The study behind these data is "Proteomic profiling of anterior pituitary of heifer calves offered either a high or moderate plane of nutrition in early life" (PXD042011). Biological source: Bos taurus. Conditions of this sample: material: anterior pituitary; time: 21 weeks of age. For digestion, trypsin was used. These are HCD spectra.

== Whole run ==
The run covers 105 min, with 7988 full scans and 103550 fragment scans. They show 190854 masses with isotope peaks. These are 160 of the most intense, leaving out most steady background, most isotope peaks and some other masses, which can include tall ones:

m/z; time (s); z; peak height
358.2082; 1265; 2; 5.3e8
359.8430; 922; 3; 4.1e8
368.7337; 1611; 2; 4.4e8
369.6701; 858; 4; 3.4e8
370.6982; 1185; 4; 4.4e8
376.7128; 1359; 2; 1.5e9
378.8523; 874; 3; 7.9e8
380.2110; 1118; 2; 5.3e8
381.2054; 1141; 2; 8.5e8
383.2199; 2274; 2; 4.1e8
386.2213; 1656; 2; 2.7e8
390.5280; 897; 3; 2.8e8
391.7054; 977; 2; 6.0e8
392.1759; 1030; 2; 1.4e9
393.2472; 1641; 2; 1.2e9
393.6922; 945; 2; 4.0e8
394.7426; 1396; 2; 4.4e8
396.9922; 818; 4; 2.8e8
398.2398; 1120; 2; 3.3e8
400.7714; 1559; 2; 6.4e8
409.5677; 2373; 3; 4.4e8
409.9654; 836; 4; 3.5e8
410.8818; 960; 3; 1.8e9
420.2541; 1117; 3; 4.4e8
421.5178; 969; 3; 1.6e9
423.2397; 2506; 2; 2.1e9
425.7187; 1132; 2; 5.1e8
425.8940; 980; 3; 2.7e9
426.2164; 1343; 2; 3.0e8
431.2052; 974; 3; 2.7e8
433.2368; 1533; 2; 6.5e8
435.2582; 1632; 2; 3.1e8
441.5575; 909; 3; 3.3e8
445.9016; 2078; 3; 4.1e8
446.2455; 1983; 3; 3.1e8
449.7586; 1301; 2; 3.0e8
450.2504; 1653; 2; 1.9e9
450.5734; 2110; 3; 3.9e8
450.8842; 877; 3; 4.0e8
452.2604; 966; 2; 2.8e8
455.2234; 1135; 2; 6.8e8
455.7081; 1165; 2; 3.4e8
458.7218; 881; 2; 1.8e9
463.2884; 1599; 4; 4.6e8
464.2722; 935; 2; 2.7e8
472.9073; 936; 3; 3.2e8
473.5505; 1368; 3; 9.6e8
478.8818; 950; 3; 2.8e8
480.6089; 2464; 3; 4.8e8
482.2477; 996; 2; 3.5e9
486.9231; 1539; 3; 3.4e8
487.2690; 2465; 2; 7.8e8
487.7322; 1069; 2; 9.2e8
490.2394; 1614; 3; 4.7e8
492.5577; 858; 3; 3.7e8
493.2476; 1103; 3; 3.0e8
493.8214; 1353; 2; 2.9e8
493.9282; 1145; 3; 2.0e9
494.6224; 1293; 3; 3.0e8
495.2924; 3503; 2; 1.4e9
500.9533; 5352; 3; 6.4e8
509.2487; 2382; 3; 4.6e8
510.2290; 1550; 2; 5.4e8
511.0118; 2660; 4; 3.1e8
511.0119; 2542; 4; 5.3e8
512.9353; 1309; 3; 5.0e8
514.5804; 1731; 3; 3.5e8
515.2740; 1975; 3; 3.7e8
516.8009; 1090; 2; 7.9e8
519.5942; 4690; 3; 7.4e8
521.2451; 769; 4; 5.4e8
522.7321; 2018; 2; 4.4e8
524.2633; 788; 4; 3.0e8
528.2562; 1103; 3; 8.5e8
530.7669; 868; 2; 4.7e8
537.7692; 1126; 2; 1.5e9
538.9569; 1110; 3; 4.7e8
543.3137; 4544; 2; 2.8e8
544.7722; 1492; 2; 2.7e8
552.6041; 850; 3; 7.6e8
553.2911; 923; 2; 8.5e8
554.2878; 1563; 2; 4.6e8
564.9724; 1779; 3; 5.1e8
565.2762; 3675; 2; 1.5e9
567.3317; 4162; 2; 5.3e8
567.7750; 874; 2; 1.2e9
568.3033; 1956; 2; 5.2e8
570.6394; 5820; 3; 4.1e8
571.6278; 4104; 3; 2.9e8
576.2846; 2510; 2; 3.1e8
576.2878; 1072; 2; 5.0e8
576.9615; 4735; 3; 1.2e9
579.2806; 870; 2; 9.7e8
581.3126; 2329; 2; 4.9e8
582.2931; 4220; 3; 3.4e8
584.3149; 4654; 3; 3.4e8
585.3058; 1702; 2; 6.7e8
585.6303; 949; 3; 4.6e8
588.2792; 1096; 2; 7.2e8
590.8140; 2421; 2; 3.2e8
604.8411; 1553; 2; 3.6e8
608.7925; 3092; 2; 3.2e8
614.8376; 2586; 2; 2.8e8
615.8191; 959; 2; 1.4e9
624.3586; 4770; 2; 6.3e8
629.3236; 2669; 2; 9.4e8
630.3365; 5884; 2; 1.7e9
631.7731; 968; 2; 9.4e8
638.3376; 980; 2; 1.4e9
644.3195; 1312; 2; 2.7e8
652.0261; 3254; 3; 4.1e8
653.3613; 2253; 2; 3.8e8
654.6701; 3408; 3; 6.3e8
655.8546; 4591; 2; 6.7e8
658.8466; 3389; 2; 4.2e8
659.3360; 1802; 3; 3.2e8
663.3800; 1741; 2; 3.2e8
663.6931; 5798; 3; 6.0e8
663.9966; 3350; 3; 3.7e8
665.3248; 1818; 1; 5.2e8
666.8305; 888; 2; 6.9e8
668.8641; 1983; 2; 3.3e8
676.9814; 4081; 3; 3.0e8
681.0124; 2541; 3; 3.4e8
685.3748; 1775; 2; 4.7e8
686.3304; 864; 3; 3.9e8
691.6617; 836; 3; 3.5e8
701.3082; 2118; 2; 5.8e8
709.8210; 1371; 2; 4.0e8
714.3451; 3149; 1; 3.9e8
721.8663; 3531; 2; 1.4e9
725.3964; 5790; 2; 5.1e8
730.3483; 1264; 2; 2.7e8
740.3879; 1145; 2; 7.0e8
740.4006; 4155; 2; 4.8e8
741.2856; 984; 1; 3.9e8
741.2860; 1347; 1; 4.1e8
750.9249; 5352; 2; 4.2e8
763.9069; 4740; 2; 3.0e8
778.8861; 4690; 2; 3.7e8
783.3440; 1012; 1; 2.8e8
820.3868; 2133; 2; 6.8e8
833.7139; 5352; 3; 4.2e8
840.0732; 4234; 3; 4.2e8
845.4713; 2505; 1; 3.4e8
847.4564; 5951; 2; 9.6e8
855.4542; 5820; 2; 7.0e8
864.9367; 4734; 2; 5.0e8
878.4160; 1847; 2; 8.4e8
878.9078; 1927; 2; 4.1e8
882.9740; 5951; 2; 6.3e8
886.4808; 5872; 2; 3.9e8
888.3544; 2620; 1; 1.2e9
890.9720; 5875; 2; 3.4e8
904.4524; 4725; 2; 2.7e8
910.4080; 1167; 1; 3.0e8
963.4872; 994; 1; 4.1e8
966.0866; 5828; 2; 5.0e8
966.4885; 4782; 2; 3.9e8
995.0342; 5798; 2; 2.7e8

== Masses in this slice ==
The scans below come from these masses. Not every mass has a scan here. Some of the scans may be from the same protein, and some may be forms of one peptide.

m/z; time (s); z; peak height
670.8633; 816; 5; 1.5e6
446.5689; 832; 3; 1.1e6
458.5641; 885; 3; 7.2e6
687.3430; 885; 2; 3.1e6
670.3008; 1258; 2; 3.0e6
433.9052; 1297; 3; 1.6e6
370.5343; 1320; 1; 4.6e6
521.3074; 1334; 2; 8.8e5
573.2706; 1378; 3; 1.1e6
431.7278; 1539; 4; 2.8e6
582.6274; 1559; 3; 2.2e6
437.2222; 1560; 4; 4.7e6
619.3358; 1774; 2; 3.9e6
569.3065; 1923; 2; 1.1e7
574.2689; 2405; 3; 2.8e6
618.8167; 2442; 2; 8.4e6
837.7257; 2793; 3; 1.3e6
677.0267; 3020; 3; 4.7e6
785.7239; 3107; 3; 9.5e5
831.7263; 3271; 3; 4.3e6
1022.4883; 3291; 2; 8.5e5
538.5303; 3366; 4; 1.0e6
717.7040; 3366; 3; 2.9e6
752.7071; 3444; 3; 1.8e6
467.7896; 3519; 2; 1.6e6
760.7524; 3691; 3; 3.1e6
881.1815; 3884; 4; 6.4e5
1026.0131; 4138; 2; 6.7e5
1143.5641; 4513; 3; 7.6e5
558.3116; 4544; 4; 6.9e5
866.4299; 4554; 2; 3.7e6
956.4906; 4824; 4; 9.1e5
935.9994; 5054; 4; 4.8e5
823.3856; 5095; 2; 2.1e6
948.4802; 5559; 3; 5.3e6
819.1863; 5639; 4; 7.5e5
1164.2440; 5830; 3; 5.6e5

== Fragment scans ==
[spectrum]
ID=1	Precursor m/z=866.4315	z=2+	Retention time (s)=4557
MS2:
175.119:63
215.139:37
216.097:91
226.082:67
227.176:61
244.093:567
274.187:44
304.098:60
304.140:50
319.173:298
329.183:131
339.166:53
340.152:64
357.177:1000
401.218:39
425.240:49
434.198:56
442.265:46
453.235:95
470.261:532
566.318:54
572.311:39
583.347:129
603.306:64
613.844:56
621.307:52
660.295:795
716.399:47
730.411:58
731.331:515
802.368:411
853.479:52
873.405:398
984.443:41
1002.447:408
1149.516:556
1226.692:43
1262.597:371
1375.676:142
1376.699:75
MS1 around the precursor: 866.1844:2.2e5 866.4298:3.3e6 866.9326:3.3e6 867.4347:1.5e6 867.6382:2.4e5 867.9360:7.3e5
Best match: NELLLFEAAAPEDSGR (confidence 99%)
Annotation: y1 (175.119); a2 (216.097); b2-18 (226.082); int. LL (227.176); b2 (244.093); y3 (319.173); a3 (329.183); b3-18 (339.166); b3-17 (340.152); b3 (357.177); y4 (434.198); a4 (442.265); b4-17 (453.235); b4 (470.261); b5-17 (566.318); b5 (583.347); y6 (660.295); b6 (730.411); y7 (731.331); y8 (802.368); y9 (873.405); y10-18 (984.443); y10 (1002.447); y11 (1149.516); y12 (1262.597); y13 (1375.676)

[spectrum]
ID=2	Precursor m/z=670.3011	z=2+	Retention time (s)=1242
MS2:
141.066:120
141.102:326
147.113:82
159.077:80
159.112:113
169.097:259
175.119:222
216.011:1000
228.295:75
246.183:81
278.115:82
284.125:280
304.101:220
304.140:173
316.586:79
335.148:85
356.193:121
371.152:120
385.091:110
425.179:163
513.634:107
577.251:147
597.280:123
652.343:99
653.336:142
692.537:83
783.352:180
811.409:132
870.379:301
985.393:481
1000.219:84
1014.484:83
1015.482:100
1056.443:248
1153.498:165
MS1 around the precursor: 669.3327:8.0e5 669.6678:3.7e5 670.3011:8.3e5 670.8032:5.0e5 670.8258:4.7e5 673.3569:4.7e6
Best match: VSPADSGEYVC[+57.0215]R (confidence 99%)
Annotation: a2 (159.112); b2-18 (169.097); y1 (175.119); int. PAD (284.125); y2 (335.148); y10(2+) (577.251); y4 (597.280); y6 (783.352); y7 (870.379); y8 (985.393); y9 (1056.443); y10 (1153.498)

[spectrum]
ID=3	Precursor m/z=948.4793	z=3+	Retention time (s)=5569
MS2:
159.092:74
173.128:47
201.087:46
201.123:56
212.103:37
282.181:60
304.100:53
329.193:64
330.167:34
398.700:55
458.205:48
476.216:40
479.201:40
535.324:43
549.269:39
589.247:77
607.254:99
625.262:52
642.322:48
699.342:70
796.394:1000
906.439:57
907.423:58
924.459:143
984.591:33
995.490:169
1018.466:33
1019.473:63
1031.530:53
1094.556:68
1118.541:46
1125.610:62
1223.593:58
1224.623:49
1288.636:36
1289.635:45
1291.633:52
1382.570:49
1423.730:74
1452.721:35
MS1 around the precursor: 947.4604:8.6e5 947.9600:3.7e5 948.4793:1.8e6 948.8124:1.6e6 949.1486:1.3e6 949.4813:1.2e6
Best match: ATFSSMPLAASISGVSLEVAQPGPSEGPR (confidence 90%)
Annotation: int. SI-28 (173.128); int. SI (201.123); int. PLA (282.181); y3 (329.193); int. SLE (330.167); y8(2+) (398.700); b5-18 (476.216); b6-18 (607.254); b6 (625.262); y6 (642.322); y7 (699.342); y8 (796.394); b9 (906.439); y9-17 (907.423); y9 (924.459); y10 (995.490); y11 (1094.556); y12 (1223.593)

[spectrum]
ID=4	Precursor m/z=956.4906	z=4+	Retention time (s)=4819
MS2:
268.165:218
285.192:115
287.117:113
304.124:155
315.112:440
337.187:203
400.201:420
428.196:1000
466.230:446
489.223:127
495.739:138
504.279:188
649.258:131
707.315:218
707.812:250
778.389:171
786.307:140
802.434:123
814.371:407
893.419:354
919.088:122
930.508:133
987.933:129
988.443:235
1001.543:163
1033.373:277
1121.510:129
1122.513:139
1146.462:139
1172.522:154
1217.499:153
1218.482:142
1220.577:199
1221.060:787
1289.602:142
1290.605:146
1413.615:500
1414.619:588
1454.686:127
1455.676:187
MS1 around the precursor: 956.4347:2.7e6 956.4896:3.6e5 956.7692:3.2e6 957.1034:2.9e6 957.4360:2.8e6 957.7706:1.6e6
Best match: AHGLLDSHTVLQISSAKPSDAGTYVC[+57.0215]LAQNALGTAQK (confidence 60%); anything else (confidence 40%)
Annotation: y5 (504.279); y8 (802.434); y9 (930.508); y10 (1001.543)
Probable co-eluting peptide: LPGC[+57.0215]PPGVDPMVSFPVALSC[+57.0215]HC[+57.0215]GPC[+57.0215]R, 3+, precursor 956.44. Ions: b3 (268.165); b4 (428.196); y4 (489.223); y5 (649.258); b8 (778.389); b9 (893.419); y8 (1033.373); b11 (1121.510); y9 (1146.462); y10 (1217.499); b12 (1220.577); y12 (1413.615); b14 (1454.686)

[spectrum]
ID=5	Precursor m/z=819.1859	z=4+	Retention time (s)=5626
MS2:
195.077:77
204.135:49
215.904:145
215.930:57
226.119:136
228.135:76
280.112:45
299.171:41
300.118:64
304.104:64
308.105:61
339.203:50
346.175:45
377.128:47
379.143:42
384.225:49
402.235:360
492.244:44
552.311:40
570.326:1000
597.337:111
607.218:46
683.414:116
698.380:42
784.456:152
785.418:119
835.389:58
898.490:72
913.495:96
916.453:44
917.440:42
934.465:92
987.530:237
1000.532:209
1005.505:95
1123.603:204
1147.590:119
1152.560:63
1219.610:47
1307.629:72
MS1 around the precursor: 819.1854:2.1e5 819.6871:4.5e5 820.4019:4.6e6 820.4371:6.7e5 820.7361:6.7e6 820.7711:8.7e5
Best match: C[+57.0215]TATNAAGTTQSHVLLLVQALPQISTPPEVR (confidence 60%); anything else (confidence 40%)
Annotation: y5(2+) (299.171); y5 (597.337); y6 (698.380); y7 (785.418); y8 (898.490); y10 (1123.603)

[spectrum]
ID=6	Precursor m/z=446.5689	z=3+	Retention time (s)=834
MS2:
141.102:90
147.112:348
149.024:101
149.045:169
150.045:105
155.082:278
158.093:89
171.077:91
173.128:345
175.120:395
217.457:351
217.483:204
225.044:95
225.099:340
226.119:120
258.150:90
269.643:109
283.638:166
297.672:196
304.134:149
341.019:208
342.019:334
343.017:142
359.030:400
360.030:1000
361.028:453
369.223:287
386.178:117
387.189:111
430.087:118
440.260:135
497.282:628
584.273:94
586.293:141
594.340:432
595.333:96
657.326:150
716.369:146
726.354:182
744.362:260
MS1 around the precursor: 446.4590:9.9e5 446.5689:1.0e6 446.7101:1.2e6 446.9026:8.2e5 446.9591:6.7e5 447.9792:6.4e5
Best match: TVGRGDASPGAPPR (confidence 99%)
Annotation: y1-17 (158.093); a2 (173.128); y1 (175.120); int. PGA (226.119); y6(2+) (297.672); y3 (369.223); int. GRGD (386.178); y4 (440.260); y5 (497.282); b6 (586.293); y6 (594.340); b7 (657.326); a8 (716.369); b8-18 (726.354); b8 (744.362)

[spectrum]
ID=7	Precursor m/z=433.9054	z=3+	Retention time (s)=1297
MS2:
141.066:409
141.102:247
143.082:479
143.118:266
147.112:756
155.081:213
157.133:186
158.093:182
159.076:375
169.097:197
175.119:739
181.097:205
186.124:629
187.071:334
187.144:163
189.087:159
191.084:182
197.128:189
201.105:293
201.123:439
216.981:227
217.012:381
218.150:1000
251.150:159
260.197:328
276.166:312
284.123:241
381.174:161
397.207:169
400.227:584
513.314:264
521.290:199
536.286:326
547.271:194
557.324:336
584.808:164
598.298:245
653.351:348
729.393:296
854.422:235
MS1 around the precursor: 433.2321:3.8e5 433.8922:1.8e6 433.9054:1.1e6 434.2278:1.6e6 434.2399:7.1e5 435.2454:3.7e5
Best match: GETLRTELPQR (confidence 90%)
Annotation: y1-17 (158.093); a2 (159.076); y1 (175.119); b2 (187.071); y3 (400.227); y4 (513.314); y9(2+) (557.324)

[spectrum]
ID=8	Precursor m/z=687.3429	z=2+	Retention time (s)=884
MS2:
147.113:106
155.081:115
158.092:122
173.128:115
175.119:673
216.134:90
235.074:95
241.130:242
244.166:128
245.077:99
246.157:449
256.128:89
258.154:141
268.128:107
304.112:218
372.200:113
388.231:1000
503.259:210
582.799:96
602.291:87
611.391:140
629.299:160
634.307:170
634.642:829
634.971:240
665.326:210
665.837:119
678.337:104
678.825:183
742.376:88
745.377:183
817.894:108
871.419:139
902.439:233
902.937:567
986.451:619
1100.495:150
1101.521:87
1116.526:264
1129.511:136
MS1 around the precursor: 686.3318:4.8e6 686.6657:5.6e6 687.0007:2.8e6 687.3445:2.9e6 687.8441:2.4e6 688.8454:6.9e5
Best match: TRNQELEDNVR (confidence 99%)
Annotation: y1-17 (158.092); y1 (175.119); b2-17 (241.130); int. ED (245.077); b2 (258.154); b3 (372.200); y3 (388.231); y4 (503.259); b5 (629.299); prec-18(2+) (678.337); prec-17(2+) (678.825); b6 (742.376); y6 (745.377); b7 (871.419); b8 (986.451); b9 (1100.495); y9 (1116.526)

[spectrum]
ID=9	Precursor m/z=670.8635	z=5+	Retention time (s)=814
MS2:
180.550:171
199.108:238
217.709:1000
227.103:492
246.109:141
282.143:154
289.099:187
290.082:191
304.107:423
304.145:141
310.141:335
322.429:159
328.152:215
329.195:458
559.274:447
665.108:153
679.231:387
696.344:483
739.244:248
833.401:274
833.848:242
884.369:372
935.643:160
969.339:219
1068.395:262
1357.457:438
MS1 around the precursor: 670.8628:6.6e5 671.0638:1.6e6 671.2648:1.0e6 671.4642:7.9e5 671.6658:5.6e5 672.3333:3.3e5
Best match: C[+57.0215]SC[+57.0215]HGHTEVC[+57.0215]EPETGAC[+57.0215]QEC[+57.0215]QHHTEGPR (confidence 90%)
Annotation: int. EP-28 (199.108); int. EP (227.103); int. C[+57.0215]Q (289.099); int. C[+57.0215]E (290.082); int. PET-18 (310.141); int. PET (328.152); y3 (329.195); y5 (559.274); b11(2+) (679.231); y6 (696.344); b6 (739.244); y7 (833.401); y14(2+) (833.848); y15(2+) (884.369); b8 (969.339); b9 (1068.395); b11 (1357.457)

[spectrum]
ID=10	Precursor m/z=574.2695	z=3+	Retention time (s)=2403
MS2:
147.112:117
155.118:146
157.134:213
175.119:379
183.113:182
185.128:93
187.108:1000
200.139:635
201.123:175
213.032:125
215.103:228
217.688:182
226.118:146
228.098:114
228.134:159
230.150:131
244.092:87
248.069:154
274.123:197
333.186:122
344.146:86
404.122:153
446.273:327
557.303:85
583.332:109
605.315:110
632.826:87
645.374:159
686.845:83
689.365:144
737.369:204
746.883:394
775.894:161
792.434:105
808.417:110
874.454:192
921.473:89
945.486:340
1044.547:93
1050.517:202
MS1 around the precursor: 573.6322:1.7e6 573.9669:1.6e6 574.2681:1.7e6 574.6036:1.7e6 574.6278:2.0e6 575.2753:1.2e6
Best match: LC[+57.0215]NEC[+57.0215]VAGSFHLSAR (confidence 99%)
Annotation: y1 (175.119); int. VAG (228.134); b2 (274.123); y3 (333.186); int. C[+57.0215]NE (404.122); y4 (446.273); y5 (583.332); y8 (874.454); y9 (945.486)

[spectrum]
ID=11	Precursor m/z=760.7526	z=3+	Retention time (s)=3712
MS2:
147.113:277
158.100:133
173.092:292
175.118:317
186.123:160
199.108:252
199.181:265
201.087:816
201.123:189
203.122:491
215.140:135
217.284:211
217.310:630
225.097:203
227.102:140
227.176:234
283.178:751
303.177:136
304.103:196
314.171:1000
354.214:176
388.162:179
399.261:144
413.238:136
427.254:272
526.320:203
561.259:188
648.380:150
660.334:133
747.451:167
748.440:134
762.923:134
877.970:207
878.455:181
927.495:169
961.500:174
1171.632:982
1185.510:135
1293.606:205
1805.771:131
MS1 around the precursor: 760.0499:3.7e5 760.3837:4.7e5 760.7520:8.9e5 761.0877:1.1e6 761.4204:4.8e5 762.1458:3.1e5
Best match: AELLVTEAPGKPITVTVEEQR (confidence 99%)
Annotation: a2 (173.092); y1 (175.118); int. GK (186.123); int. LL-28 (199.181); b2 (201.087); int. VT (201.123); int. IT (215.140); int. LL (227.176); int. PGK (283.178); y2 (303.177); b3 (314.171); int. APGK (354.214); a4 (399.261); b4 (427.254); b5 (526.320); y4 (561.259); y5 (660.334); y14(2+) (762.923); y16(2+) (877.970); y17(2+) (927.495); y8 (961.500); y10 (1171.632)

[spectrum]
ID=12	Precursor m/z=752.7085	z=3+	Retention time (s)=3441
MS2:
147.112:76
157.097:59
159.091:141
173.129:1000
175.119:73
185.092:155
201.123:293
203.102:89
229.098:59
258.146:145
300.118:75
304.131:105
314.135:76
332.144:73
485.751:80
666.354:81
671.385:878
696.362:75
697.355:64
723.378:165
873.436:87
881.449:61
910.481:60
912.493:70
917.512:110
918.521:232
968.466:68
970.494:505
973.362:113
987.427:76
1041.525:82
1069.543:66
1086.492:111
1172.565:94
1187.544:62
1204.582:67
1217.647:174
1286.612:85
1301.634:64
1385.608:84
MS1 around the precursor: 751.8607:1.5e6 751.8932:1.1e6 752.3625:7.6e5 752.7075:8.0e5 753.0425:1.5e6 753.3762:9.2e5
Best match: SIGASVEFHC[+57.0215]VVPSDPGTQLR (confidence 90%)
Annotation: int. PS-28 (157.097); a2 (173.129); y1 (175.119); int. PS (185.092); b2 (201.123); b3 (258.146); int. PSD (300.118); y9(2+) (485.751); y6 (671.385); y8 (873.436); y9 (970.494); y10 (1069.543); b11 (1187.544); b12 (1286.612)

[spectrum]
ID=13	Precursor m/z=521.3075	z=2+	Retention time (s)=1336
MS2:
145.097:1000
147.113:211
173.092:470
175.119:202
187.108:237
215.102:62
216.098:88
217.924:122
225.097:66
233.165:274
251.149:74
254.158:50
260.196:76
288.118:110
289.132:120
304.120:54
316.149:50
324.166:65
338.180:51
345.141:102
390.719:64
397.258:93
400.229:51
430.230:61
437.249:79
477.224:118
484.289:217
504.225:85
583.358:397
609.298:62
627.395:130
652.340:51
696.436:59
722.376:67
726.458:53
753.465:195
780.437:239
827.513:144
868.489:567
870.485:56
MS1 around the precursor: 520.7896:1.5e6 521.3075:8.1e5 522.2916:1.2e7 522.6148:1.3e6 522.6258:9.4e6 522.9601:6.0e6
Best match: DVTVGRLPGK (confidence 65%); anything else (confidence 35%)
Annotation: y1 (147.113); a2 (187.108); b2 (215.102); b3 (316.149); y6 (627.395); y7 (726.458); y8 (827.513)
Probable co-eluting peptide: TADGIVSHLK, 2+, precursor 520.79. Ions: b2 (173.092); y2 (260.196); b3 (288.118); b4 (345.141); y3 (397.258); y4 (484.289); y5 (583.358); y6 (696.436); y7 (753.465); y8 (868.489)

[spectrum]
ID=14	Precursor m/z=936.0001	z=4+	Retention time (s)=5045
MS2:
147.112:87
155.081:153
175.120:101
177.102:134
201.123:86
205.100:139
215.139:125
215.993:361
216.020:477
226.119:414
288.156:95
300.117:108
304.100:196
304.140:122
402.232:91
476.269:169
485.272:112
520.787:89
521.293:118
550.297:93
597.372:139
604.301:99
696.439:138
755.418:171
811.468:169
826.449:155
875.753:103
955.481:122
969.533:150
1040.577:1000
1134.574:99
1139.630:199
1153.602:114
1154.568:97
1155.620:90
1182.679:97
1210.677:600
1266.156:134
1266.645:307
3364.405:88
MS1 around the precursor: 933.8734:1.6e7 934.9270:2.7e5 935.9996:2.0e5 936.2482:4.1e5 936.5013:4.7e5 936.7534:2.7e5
Best match: RVEVIVDTGAVAPGAPQVQVEEVELTVEAGHTATLR (confidence 90%)
Annotation: int. PG (155.081); y1 (175.120); int. TV (201.123); int. LT (215.139); int. PQ (226.119); b9-18(2+) (476.269); b9(2+) (485.272); b10(2+) (520.787); int. PGAPQV (550.297); b5 (597.372); b6 (696.439); y7 (755.418); b7 (811.468); y8 (826.449); y9 (955.481); b9 (969.533); b10 (1040.577); b11 (1139.630); y21(2+) (1153.602); y11 (1155.620); a12 (1182.679); b12 (1210.677); y24(2+) (1266.156)

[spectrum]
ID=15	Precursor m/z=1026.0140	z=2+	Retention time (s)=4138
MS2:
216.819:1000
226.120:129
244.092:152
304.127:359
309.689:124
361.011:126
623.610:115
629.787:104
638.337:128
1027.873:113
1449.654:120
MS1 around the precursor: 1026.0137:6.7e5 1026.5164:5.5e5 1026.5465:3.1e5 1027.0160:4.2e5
Best match: NELLLFEAAAPEDSGRYR (confidence 60%); anything else (confidence 40%)
Annotation: b2 (244.092); y5 (638.337)

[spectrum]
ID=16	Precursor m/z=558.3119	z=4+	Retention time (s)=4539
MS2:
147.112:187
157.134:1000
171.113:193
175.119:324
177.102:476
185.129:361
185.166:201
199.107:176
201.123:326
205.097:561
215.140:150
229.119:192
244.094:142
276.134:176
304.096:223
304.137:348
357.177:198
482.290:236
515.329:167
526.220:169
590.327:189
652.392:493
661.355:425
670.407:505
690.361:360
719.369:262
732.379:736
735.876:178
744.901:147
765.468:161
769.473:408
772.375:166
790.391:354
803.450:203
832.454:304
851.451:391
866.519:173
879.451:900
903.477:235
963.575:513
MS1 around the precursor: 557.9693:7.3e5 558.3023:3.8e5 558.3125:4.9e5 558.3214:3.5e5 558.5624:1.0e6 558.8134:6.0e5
Best match: RFLNSGGFIGFAPTIHQIVR (confidence 90%)
Annotation: y1 (175.119); int. GFA (276.134); y8(2+) (482.290); y4 (515.329); y5 (652.392); b7 (732.379); y6 (765.468); a8 (851.451); y7 (866.519); b8 (879.451); y8 (963.575)

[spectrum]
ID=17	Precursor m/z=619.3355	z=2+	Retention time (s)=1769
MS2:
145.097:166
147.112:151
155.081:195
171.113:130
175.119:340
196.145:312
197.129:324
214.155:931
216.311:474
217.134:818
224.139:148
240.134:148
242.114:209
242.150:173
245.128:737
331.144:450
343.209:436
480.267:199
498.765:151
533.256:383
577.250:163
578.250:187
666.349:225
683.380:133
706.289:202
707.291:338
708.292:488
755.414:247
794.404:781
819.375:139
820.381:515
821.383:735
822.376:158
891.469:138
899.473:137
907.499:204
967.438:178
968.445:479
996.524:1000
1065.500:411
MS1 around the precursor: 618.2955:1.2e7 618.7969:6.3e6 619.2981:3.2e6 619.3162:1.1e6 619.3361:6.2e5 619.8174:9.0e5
Best match: QIPGSPANLANR (confidence 90%)
Annotation: y1 (175.119); a2 (214.155); b2-18 (224.139); int. PGS (242.114); b2 (242.150); y10(2+) (498.765); y7 (755.414); y9 (899.473); y10 (996.524)

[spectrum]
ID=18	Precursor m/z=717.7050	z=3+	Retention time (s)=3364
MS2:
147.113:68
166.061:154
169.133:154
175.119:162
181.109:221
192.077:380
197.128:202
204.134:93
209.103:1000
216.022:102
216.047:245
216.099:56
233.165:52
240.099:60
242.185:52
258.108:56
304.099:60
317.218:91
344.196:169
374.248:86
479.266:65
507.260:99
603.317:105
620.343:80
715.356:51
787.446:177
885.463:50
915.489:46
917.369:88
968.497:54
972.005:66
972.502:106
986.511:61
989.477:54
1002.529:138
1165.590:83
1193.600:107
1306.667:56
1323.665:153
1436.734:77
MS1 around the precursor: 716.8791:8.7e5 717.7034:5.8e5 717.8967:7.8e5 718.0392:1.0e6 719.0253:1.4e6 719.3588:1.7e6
Best match: AHPVFYLGTYSQALNDAKR (confidence 99%)
Annotation: int. PV-28 (169.133); y1 (175.119); a2 (181.109); int. PV (197.128); b2 (209.103); int. SQ (216.099); int. PVF (344.196); y3 (374.248); int. PVFY (507.260); y5 (603.317); int. PVFYL (620.343); b6 (715.356); y7 (787.446); b8 (885.463); y8 (915.489); b9-18 (968.497); y17(2+) (972.005); y17(2+) isotope (972.502); b9 (986.511); y9 (1002.529); y10 (1165.590); y12 (1323.665); y13 (1436.734)

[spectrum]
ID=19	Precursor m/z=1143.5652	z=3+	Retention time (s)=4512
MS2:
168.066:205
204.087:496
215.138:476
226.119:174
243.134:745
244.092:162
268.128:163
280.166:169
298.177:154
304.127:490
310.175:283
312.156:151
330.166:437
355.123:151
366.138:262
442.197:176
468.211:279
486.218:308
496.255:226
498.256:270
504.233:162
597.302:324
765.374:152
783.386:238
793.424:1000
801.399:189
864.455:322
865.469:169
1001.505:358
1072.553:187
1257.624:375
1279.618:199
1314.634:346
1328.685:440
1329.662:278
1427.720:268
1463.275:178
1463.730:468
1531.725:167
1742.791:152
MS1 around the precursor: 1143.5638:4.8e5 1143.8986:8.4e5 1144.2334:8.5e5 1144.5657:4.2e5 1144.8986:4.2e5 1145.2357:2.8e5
Best match: IESSSPTVAEGQTLDLNC[+57.0215]VVAGQAHAPVTWYK (confidence 90%)
Annotation: a2 (215.138); b2 (243.134); int. PTV-18 (280.166); int. PTV (298.177); y2 (310.175); b3-18 (312.156); b3 (330.166); b5-18 (486.218); y3 (496.255); int. PTVAE (498.256); b5 (504.233); y4 (597.302); b8-18 (783.386); y6 (793.424); b8 (801.399); y7 (864.455); y8 (1001.505); y9 (1072.553); y11 (1257.624); y24(2+) (1314.634); y12 (1328.685); y13 (1427.720)

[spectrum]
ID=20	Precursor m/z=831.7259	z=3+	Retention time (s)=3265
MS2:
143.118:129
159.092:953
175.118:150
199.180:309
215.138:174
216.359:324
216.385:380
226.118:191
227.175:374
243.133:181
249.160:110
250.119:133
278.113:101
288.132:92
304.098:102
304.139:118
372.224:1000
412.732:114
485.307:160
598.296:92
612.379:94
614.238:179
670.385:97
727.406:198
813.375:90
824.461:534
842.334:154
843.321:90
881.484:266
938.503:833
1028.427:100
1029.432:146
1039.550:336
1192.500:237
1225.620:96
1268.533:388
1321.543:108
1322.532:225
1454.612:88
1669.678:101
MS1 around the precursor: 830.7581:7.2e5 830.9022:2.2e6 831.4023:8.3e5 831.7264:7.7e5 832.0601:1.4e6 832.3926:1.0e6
Best match: C[+57.0215]SATGHPMPSLEWTGGPGGQLPQK (confidence 90%)
Annotation: Imm-W (159.092); int. LE-28 (215.138); int. PQ (226.118); int. LE (243.133); int. WT (288.132); y3 (372.224); y8(2+) (412.732); y4 (485.307); b6 (614.238); y6 (670.385); y7 (727.406); y8 (824.461); b8 (842.334); y9 (881.484); y10 (938.503); y11 (1039.550); y12 (1225.620); b12 (1268.533); b13 (1454.612)

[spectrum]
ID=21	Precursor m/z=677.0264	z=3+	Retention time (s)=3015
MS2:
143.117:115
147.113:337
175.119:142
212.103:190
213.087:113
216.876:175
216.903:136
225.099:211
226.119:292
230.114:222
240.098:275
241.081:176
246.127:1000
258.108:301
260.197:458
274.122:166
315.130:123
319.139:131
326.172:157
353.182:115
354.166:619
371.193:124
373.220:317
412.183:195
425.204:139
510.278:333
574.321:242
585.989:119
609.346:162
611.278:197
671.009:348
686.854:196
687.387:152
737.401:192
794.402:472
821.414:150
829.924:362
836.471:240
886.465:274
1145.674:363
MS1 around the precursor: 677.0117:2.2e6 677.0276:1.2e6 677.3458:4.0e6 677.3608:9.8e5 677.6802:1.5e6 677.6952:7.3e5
Best match: C[+57.0215]LPQADQAPLVVQVHPTR (confidence 90%)
Annotation: y1 (175.119); a2 (246.127); b2 (274.122); int. QAD (315.130); y3 (373.220); int. PQAD (412.183); y4 (510.278); y16(3+) (585.989); y5 (609.346); int. PQADQA (611.278); y6 (737.401); y7 (836.471); y10 (1145.674)

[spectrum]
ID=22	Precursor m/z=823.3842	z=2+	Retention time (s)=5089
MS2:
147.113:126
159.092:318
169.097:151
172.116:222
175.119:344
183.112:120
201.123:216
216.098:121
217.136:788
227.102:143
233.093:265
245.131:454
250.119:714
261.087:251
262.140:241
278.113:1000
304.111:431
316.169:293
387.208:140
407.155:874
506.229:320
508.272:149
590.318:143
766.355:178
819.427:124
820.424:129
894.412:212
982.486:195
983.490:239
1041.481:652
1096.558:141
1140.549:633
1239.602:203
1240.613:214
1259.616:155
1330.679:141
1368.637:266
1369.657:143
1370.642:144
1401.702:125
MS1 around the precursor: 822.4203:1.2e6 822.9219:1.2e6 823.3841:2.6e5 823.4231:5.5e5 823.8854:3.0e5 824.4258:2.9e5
Best match: NYEVVFQEEFWR (confidence 99%)
Annotation: Imm-W (159.092); y1 (175.119); a2 (250.119); b2-17 (261.087); b2 (278.113); b3 (407.155); b4 (506.229); y3 (508.272); y5 (766.355); y6 (894.412); y7 (1041.481); y8 (1140.549); y9 (1239.602); y9 isotope (1240.613); y10 (1368.637)

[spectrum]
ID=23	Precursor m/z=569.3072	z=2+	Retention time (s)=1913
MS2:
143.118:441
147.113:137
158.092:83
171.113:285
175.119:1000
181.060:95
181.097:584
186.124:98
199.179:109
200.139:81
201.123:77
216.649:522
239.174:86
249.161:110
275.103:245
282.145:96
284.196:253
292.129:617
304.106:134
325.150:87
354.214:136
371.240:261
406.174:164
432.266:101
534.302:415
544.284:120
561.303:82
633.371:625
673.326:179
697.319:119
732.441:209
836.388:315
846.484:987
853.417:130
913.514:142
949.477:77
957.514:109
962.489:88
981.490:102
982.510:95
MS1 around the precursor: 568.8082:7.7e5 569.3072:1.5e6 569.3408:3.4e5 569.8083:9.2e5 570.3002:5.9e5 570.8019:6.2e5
Best match: YQNVVYPVR (confidence 99%)
Annotation: y1-17 (158.092); y1 (175.119); b2-17 (275.103); b2 (292.129); y3-17 (354.214); y3 (371.240); b3 (406.174); y4 (534.302); y5 (633.371); y6 (732.441); y7 (846.484); y8-17 (957.514)

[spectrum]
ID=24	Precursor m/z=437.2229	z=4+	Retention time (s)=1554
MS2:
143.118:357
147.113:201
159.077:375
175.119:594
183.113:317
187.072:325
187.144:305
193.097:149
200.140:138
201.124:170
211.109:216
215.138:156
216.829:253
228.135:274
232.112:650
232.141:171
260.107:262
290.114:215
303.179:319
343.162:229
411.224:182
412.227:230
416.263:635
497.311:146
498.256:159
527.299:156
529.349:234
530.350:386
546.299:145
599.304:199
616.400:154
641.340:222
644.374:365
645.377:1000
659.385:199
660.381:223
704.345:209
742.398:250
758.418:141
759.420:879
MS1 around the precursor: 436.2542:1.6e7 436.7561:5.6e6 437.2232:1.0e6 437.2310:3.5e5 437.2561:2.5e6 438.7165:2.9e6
Best match: C[+57.0215]VVPGQAHAQVTWHR (confidence 90%)
Annotation: y1 (175.119); a2 (232.112); b2 (260.107); y3 (498.256); y4 (599.304)
Probable co-eluting peptide: LNDLIQR, 2+, precursor 436.25. Ions: b2 (228.135); y2 (303.179); b3 (343.162); y3 (416.263); y4 (529.349); y5 (644.374); y6 (758.418)

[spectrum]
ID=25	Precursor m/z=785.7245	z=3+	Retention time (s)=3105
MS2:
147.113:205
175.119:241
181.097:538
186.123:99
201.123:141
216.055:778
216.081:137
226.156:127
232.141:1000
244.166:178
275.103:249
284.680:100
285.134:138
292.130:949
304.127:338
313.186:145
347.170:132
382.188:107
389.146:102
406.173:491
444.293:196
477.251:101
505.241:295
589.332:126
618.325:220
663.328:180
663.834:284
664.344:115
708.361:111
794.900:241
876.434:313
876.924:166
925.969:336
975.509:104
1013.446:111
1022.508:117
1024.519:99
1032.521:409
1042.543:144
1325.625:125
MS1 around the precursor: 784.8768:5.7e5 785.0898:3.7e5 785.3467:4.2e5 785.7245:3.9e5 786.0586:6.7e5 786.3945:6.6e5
Against scan 23, this peptide measures about 1217.55 Da heavier. Recurring here: that scan's b2, b3 and y1.
Best match: YQNVVYPVRIESSSDSLAN[+0.9840]GR (confidence 90%)
Annotation: y1 (175.119); int. SL (201.123); y2 (232.141); b2-17 (275.103); b2 (292.130); int. NVV (313.186); y3 (347.170); b3-17 (389.146); b3 (406.173); b4 (505.241); y6 (618.325); y15(2+) (794.900); y16(2+) (876.434); y17(2+) (925.969); y18(2+) (975.509); y19(2+) (1032.521)

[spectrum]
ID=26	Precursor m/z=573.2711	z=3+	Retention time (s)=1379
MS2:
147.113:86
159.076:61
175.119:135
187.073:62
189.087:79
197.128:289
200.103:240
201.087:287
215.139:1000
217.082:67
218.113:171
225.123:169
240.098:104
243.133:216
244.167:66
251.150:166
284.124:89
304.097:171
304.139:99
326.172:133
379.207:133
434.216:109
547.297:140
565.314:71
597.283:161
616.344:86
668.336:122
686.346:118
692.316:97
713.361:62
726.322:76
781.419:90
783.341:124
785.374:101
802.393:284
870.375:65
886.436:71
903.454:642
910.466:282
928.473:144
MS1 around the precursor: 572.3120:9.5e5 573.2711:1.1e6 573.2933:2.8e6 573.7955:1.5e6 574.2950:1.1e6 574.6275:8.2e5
Against scan 2, the neutral mass is about 378.20 Da heavier. Recurring here: that scan's y1, y4, y6 and y7.
Best match: LHQVSPADSGEYVC[+57.0215]R (confidence 99%)
Annotation: y1 (175.119); b2 (251.150); b3 (379.207); y3 (434.216); b5-18 (547.297); b5 (565.314); y4 (597.283); y5 (726.322); y6 (783.341); y7 (870.375)

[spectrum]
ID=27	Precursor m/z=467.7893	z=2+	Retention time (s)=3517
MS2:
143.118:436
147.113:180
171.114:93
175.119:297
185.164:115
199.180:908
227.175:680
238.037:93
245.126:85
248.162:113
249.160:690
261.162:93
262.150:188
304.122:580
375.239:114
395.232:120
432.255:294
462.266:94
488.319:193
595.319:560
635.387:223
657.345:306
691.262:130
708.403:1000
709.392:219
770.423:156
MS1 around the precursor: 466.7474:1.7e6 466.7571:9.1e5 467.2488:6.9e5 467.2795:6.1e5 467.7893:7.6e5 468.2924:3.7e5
Best match: LLLYGLSR (confidence 99%)
Annotation: int. GL-28 (143.118); int. GL (171.114); y1 (175.119); a2 (199.180); b2 (227.175); y2-17 (245.126); y2 (262.150); y3 (375.239); y4 (432.255); y5 (595.319); y6 (708.403)

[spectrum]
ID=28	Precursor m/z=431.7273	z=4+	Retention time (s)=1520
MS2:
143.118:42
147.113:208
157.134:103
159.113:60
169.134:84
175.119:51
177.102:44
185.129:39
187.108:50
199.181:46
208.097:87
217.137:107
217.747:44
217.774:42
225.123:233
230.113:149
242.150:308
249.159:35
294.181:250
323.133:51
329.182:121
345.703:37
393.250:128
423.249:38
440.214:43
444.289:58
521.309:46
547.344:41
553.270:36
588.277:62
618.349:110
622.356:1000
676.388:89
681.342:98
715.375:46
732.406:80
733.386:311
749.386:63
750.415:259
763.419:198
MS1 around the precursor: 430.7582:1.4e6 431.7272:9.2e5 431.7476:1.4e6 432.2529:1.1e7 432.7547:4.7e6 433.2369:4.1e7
Best match: EGGPLPPGHSVHDGVLR (confidence 60%); anything else (confidence 40%)
Annotation: y1 (175.119); b4-18 (323.133); y4 (444.289)

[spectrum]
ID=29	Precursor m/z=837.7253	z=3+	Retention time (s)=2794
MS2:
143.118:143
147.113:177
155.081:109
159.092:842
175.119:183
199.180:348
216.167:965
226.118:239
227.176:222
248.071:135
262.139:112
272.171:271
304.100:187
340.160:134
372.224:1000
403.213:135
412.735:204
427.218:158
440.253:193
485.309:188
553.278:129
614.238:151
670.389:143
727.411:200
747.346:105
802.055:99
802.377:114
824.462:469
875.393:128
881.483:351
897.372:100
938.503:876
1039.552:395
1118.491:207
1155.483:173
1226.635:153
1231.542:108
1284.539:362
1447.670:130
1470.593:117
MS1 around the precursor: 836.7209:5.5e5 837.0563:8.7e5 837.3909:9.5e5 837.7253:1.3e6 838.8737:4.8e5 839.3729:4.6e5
Best match: C[+57.0215]SATGHPM[+15.9949]PSLEWTGGPGGQLPQK with an M+2 precursor (confidence 55%); C[+57.0215]SATGHP[+15.9949]MPSLEWTGGPGGQLPQK with an M+2 precursor (confidence 20%); C[+57.0215]SATGHPMP[+15.9949]SLEWTGGPGGQLPQK with an M+2 precursor (confidence 20%)
Too few site-determining ions to place the modification firmly.
Annotation, taking the likeliest candidate: y1 (147.113); int. GP (155.081); Imm-W (159.092); int. PQ (226.118); b2 (248.071); int. PGGQ (340.160); y3 (372.224); y8(2+) (412.735); int. PSLE (427.218); y4 (485.309); b6 (614.238); y6 (670.389); y7 (727.411); y8 (824.462); y9 (881.483); y10 (938.503); y11 (1039.552); b11 (1155.483); b12 (1284.539)

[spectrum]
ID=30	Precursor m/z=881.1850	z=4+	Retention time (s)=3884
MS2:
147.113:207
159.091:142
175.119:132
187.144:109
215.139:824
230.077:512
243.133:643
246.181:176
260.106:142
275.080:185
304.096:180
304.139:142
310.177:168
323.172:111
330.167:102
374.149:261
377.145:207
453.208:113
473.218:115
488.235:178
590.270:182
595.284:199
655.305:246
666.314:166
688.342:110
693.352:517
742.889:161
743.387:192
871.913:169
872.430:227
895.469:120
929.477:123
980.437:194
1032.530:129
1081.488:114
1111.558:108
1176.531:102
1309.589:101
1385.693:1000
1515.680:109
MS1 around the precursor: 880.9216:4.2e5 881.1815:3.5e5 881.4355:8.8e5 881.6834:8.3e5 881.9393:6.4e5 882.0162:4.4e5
Best match: IEPSSSHVAEGQTLDLNC[+57.0215]VVPGQAHAQVTWYK (confidence 90%)
Annotation: y1 (147.113); Imm-W (159.091); a2 (215.139); b2 (243.133); int. C[+57.0215]V (260.106); int. NC[+57.0215] (275.080); y2 (310.177); int. TLD (330.167); int. NC[+57.0215]V (374.149); int. NC[+57.0215]VV (473.218); int. PSSSHV (595.284); y12(2+) (693.352); y13(2+) (742.889); y13(2+) isotope (743.387); y15(2+) (872.430); y7 (895.469); y8 (1032.530); y12 (1385.693)

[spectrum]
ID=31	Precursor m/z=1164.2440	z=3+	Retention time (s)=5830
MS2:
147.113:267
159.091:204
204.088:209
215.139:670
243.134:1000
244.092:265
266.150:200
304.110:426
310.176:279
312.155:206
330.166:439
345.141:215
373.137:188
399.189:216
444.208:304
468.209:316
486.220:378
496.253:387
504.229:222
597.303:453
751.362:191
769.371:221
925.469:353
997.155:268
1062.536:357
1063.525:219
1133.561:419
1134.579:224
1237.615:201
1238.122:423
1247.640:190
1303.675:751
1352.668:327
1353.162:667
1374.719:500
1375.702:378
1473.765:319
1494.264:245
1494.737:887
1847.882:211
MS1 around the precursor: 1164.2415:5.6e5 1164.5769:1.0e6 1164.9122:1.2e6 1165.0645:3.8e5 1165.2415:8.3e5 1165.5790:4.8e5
Best match: IESSSPSVTEGQTLDLNC[+57.0215]VVAGLAHSQITWYK (confidence 90%)
Annotation: y1 (147.113); Imm-W (159.091); a2 (215.139); b2 (243.134); y2 (310.176); b3-18 (312.155); b3 (330.166); b4-18 (399.189); b5-18 (486.220); y3 (496.253); b5 (504.229); y4 (597.303); b8-18 (769.371); y7 (925.469); y8 (1062.536); y9 (1133.561); y22(2+) (1237.615); y22(2+) isotope (1238.122); y11 (1303.675); y24(2+) (1352.668); y24(2+) isotope (1353.162); y12 (1374.719); y13 (1473.765); y27(2+) (1494.264)

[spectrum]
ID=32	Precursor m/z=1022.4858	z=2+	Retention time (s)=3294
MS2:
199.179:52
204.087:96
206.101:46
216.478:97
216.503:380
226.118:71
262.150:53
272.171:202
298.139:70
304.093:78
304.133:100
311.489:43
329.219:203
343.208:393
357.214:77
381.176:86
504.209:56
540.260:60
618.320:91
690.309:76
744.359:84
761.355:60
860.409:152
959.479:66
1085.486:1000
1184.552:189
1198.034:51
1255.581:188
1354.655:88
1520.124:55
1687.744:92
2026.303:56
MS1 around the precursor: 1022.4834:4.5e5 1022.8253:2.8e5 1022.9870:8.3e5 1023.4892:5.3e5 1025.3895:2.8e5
Best match: VSGISMDVAVPEDTGQDPAR (confidence 90%)
Annotation: b3-18 (226.118); a4 (329.219); y3 (343.208); b4 (357.214); b7 (690.309); y7 (744.359); b9 (860.409); b10 (959.479); y10 (1085.486); y11 (1184.552); y12 (1255.581); y13 (1354.655); y16 (1687.744)

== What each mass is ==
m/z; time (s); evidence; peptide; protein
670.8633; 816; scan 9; C[+57.0215]SC[+57.0215]HGHTEVC[+57.0215]EPETGAC[+57.0215]QEC[+57.0215]QHHTEGPR; HSPG2
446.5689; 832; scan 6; TVGRGDASPGAPPR; TNXB
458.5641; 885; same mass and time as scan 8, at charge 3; TRNQELEDNVR; HSPG2
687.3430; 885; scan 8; TRNQELEDNVR; HSPG2
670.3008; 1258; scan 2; VSPADSGEYVC[+57.0215]R; HSPG2
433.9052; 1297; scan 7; GETLRTELPQR; PLOD3
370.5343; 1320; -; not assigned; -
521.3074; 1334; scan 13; DVTVGRLPGK (uncertain); RP2, if the peptide is right
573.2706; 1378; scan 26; LHQVSPADSGEYVC[+57.0215]R; HSPG2
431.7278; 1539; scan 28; EGGPLPPGHSVHDGVLR (uncertain); HSPG2, if the peptide is right
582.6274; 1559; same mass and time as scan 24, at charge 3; C[+57.0215]VVPGQAHAQVTWHR; HSPG2
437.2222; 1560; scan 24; C[+57.0215]VVPGQAHAQVTWHR; HSPG2
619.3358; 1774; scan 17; QIPGSPANLANR; HSPG2
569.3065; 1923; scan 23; YQNVVYPVR; HSPG2
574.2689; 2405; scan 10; LC[+57.0215]NEC[+57.0215]VAGSFHLSAR; HSPG2
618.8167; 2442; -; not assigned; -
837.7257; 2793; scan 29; C[+57.0215]SATGHPM[+15.9949]PSLEWTGGPGGQLPQK with an M+2 precursor (site uncertain); HSPG2
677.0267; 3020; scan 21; C[+57.0215]LPQADQAPLVVQVHPTR; HSPG2
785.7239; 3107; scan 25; YQNVVYPVRIESSSDSLAN[+0.9840]GR; HSPG2
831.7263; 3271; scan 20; C[+57.0215]SATGHPMPSLEWTGGPGGQLPQK; HSPG2
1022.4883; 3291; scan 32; VSGISMDVAVPEDTGQDPAR; HSPG2
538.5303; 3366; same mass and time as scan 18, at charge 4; AHPVFYLGTYSQALNDAKR; FAF2
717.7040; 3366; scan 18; AHPVFYLGTYSQALNDAKR; FAF2
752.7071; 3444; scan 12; SIGASVEFHC[+57.0215]VVPSDPGTQLR; HSPG2
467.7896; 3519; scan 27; LLLYGLSR; TNXB
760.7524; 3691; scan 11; AELLVTEAPGKPITVTVEEQR; HSPG2
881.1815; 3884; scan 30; IEPSSSHVAEGQTLDLNC[+57.0215]VVPGQAHAQVTWYK; HSPG2
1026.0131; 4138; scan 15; NELLLFEAAAPEDSGRYR (uncertain); HSPG2, if the peptide is right
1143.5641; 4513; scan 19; IESSSPTVAEGQTLDLNC[+57.0215]VVAGQAHAPVTWYK; HSPG2
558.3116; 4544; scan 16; RFLNSGGFIGFAPTIHQIVR; PLOD3
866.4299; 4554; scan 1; NELLLFEAAAPEDSGR; HSPG2
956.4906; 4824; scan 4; AHGLLDSHTVLQISSAKPSDAGTYVC[+57.0215]LAQNALGTAQK (uncertain); HSPG2, if the peptide is right
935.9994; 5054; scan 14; RVEVIVDTGAVAPGAPQVQVEEVELTVEAGHTATLR; HSPG2
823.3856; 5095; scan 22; NYEVVFQEEFWR; HSPG2
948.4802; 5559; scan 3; ATFSSMPLAASISGVSLEVAQPGPSEGPR; HSPG2
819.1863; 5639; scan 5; C[+57.0215]TATNAAGTTQSHVLLLVQALPQISTPPEVR (uncertain); HSPG2, if the peptide is right
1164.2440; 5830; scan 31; IESSSPSVTEGQTLDLNC[+57.0215]VVAGLAHSQITWYK; HSPG2

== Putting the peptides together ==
- Scans 1, 2, 3, 8, 9, 10, 11, 12, 14, 17, 19, 20, 21, 22, 23, 24, 25, 26, 29, 30, 31 and 32: 21 peptides of Basement membrane-specific heparan sulfate proteoglycan core protein (HSPG2, A0AAA9TDR0). These scans cover residues 903-917, 1103-1122, 1160-1187, 1460-1471, 1497-1525, 1670-1687, 1761-1781, 1889-1912, 2055-2086, 2107-2118, 2162-2193, 2211-2225, 2260-2291, 2540-2560, 2759-2773, 3069-3079, 3207-3242, 3357-3372, 3422-3442 and 3718-3729 of its 4401 residues. Scans 4, 5, 15 and 28 may belong here too.
- Scans 6 and 27: 2 peptides of Tenascin XB (TNXB, A0AAA9RSG2). These scans cover residues 2038-2051 and 2217-2224 of its 4372 residues.
- Scans 7 and 16: 2 peptides of procollagen-lysine 5-dioxygenase (PLOD3, F1MET0). These scans cover residues 175-194 and 482-492 of its 751 residues.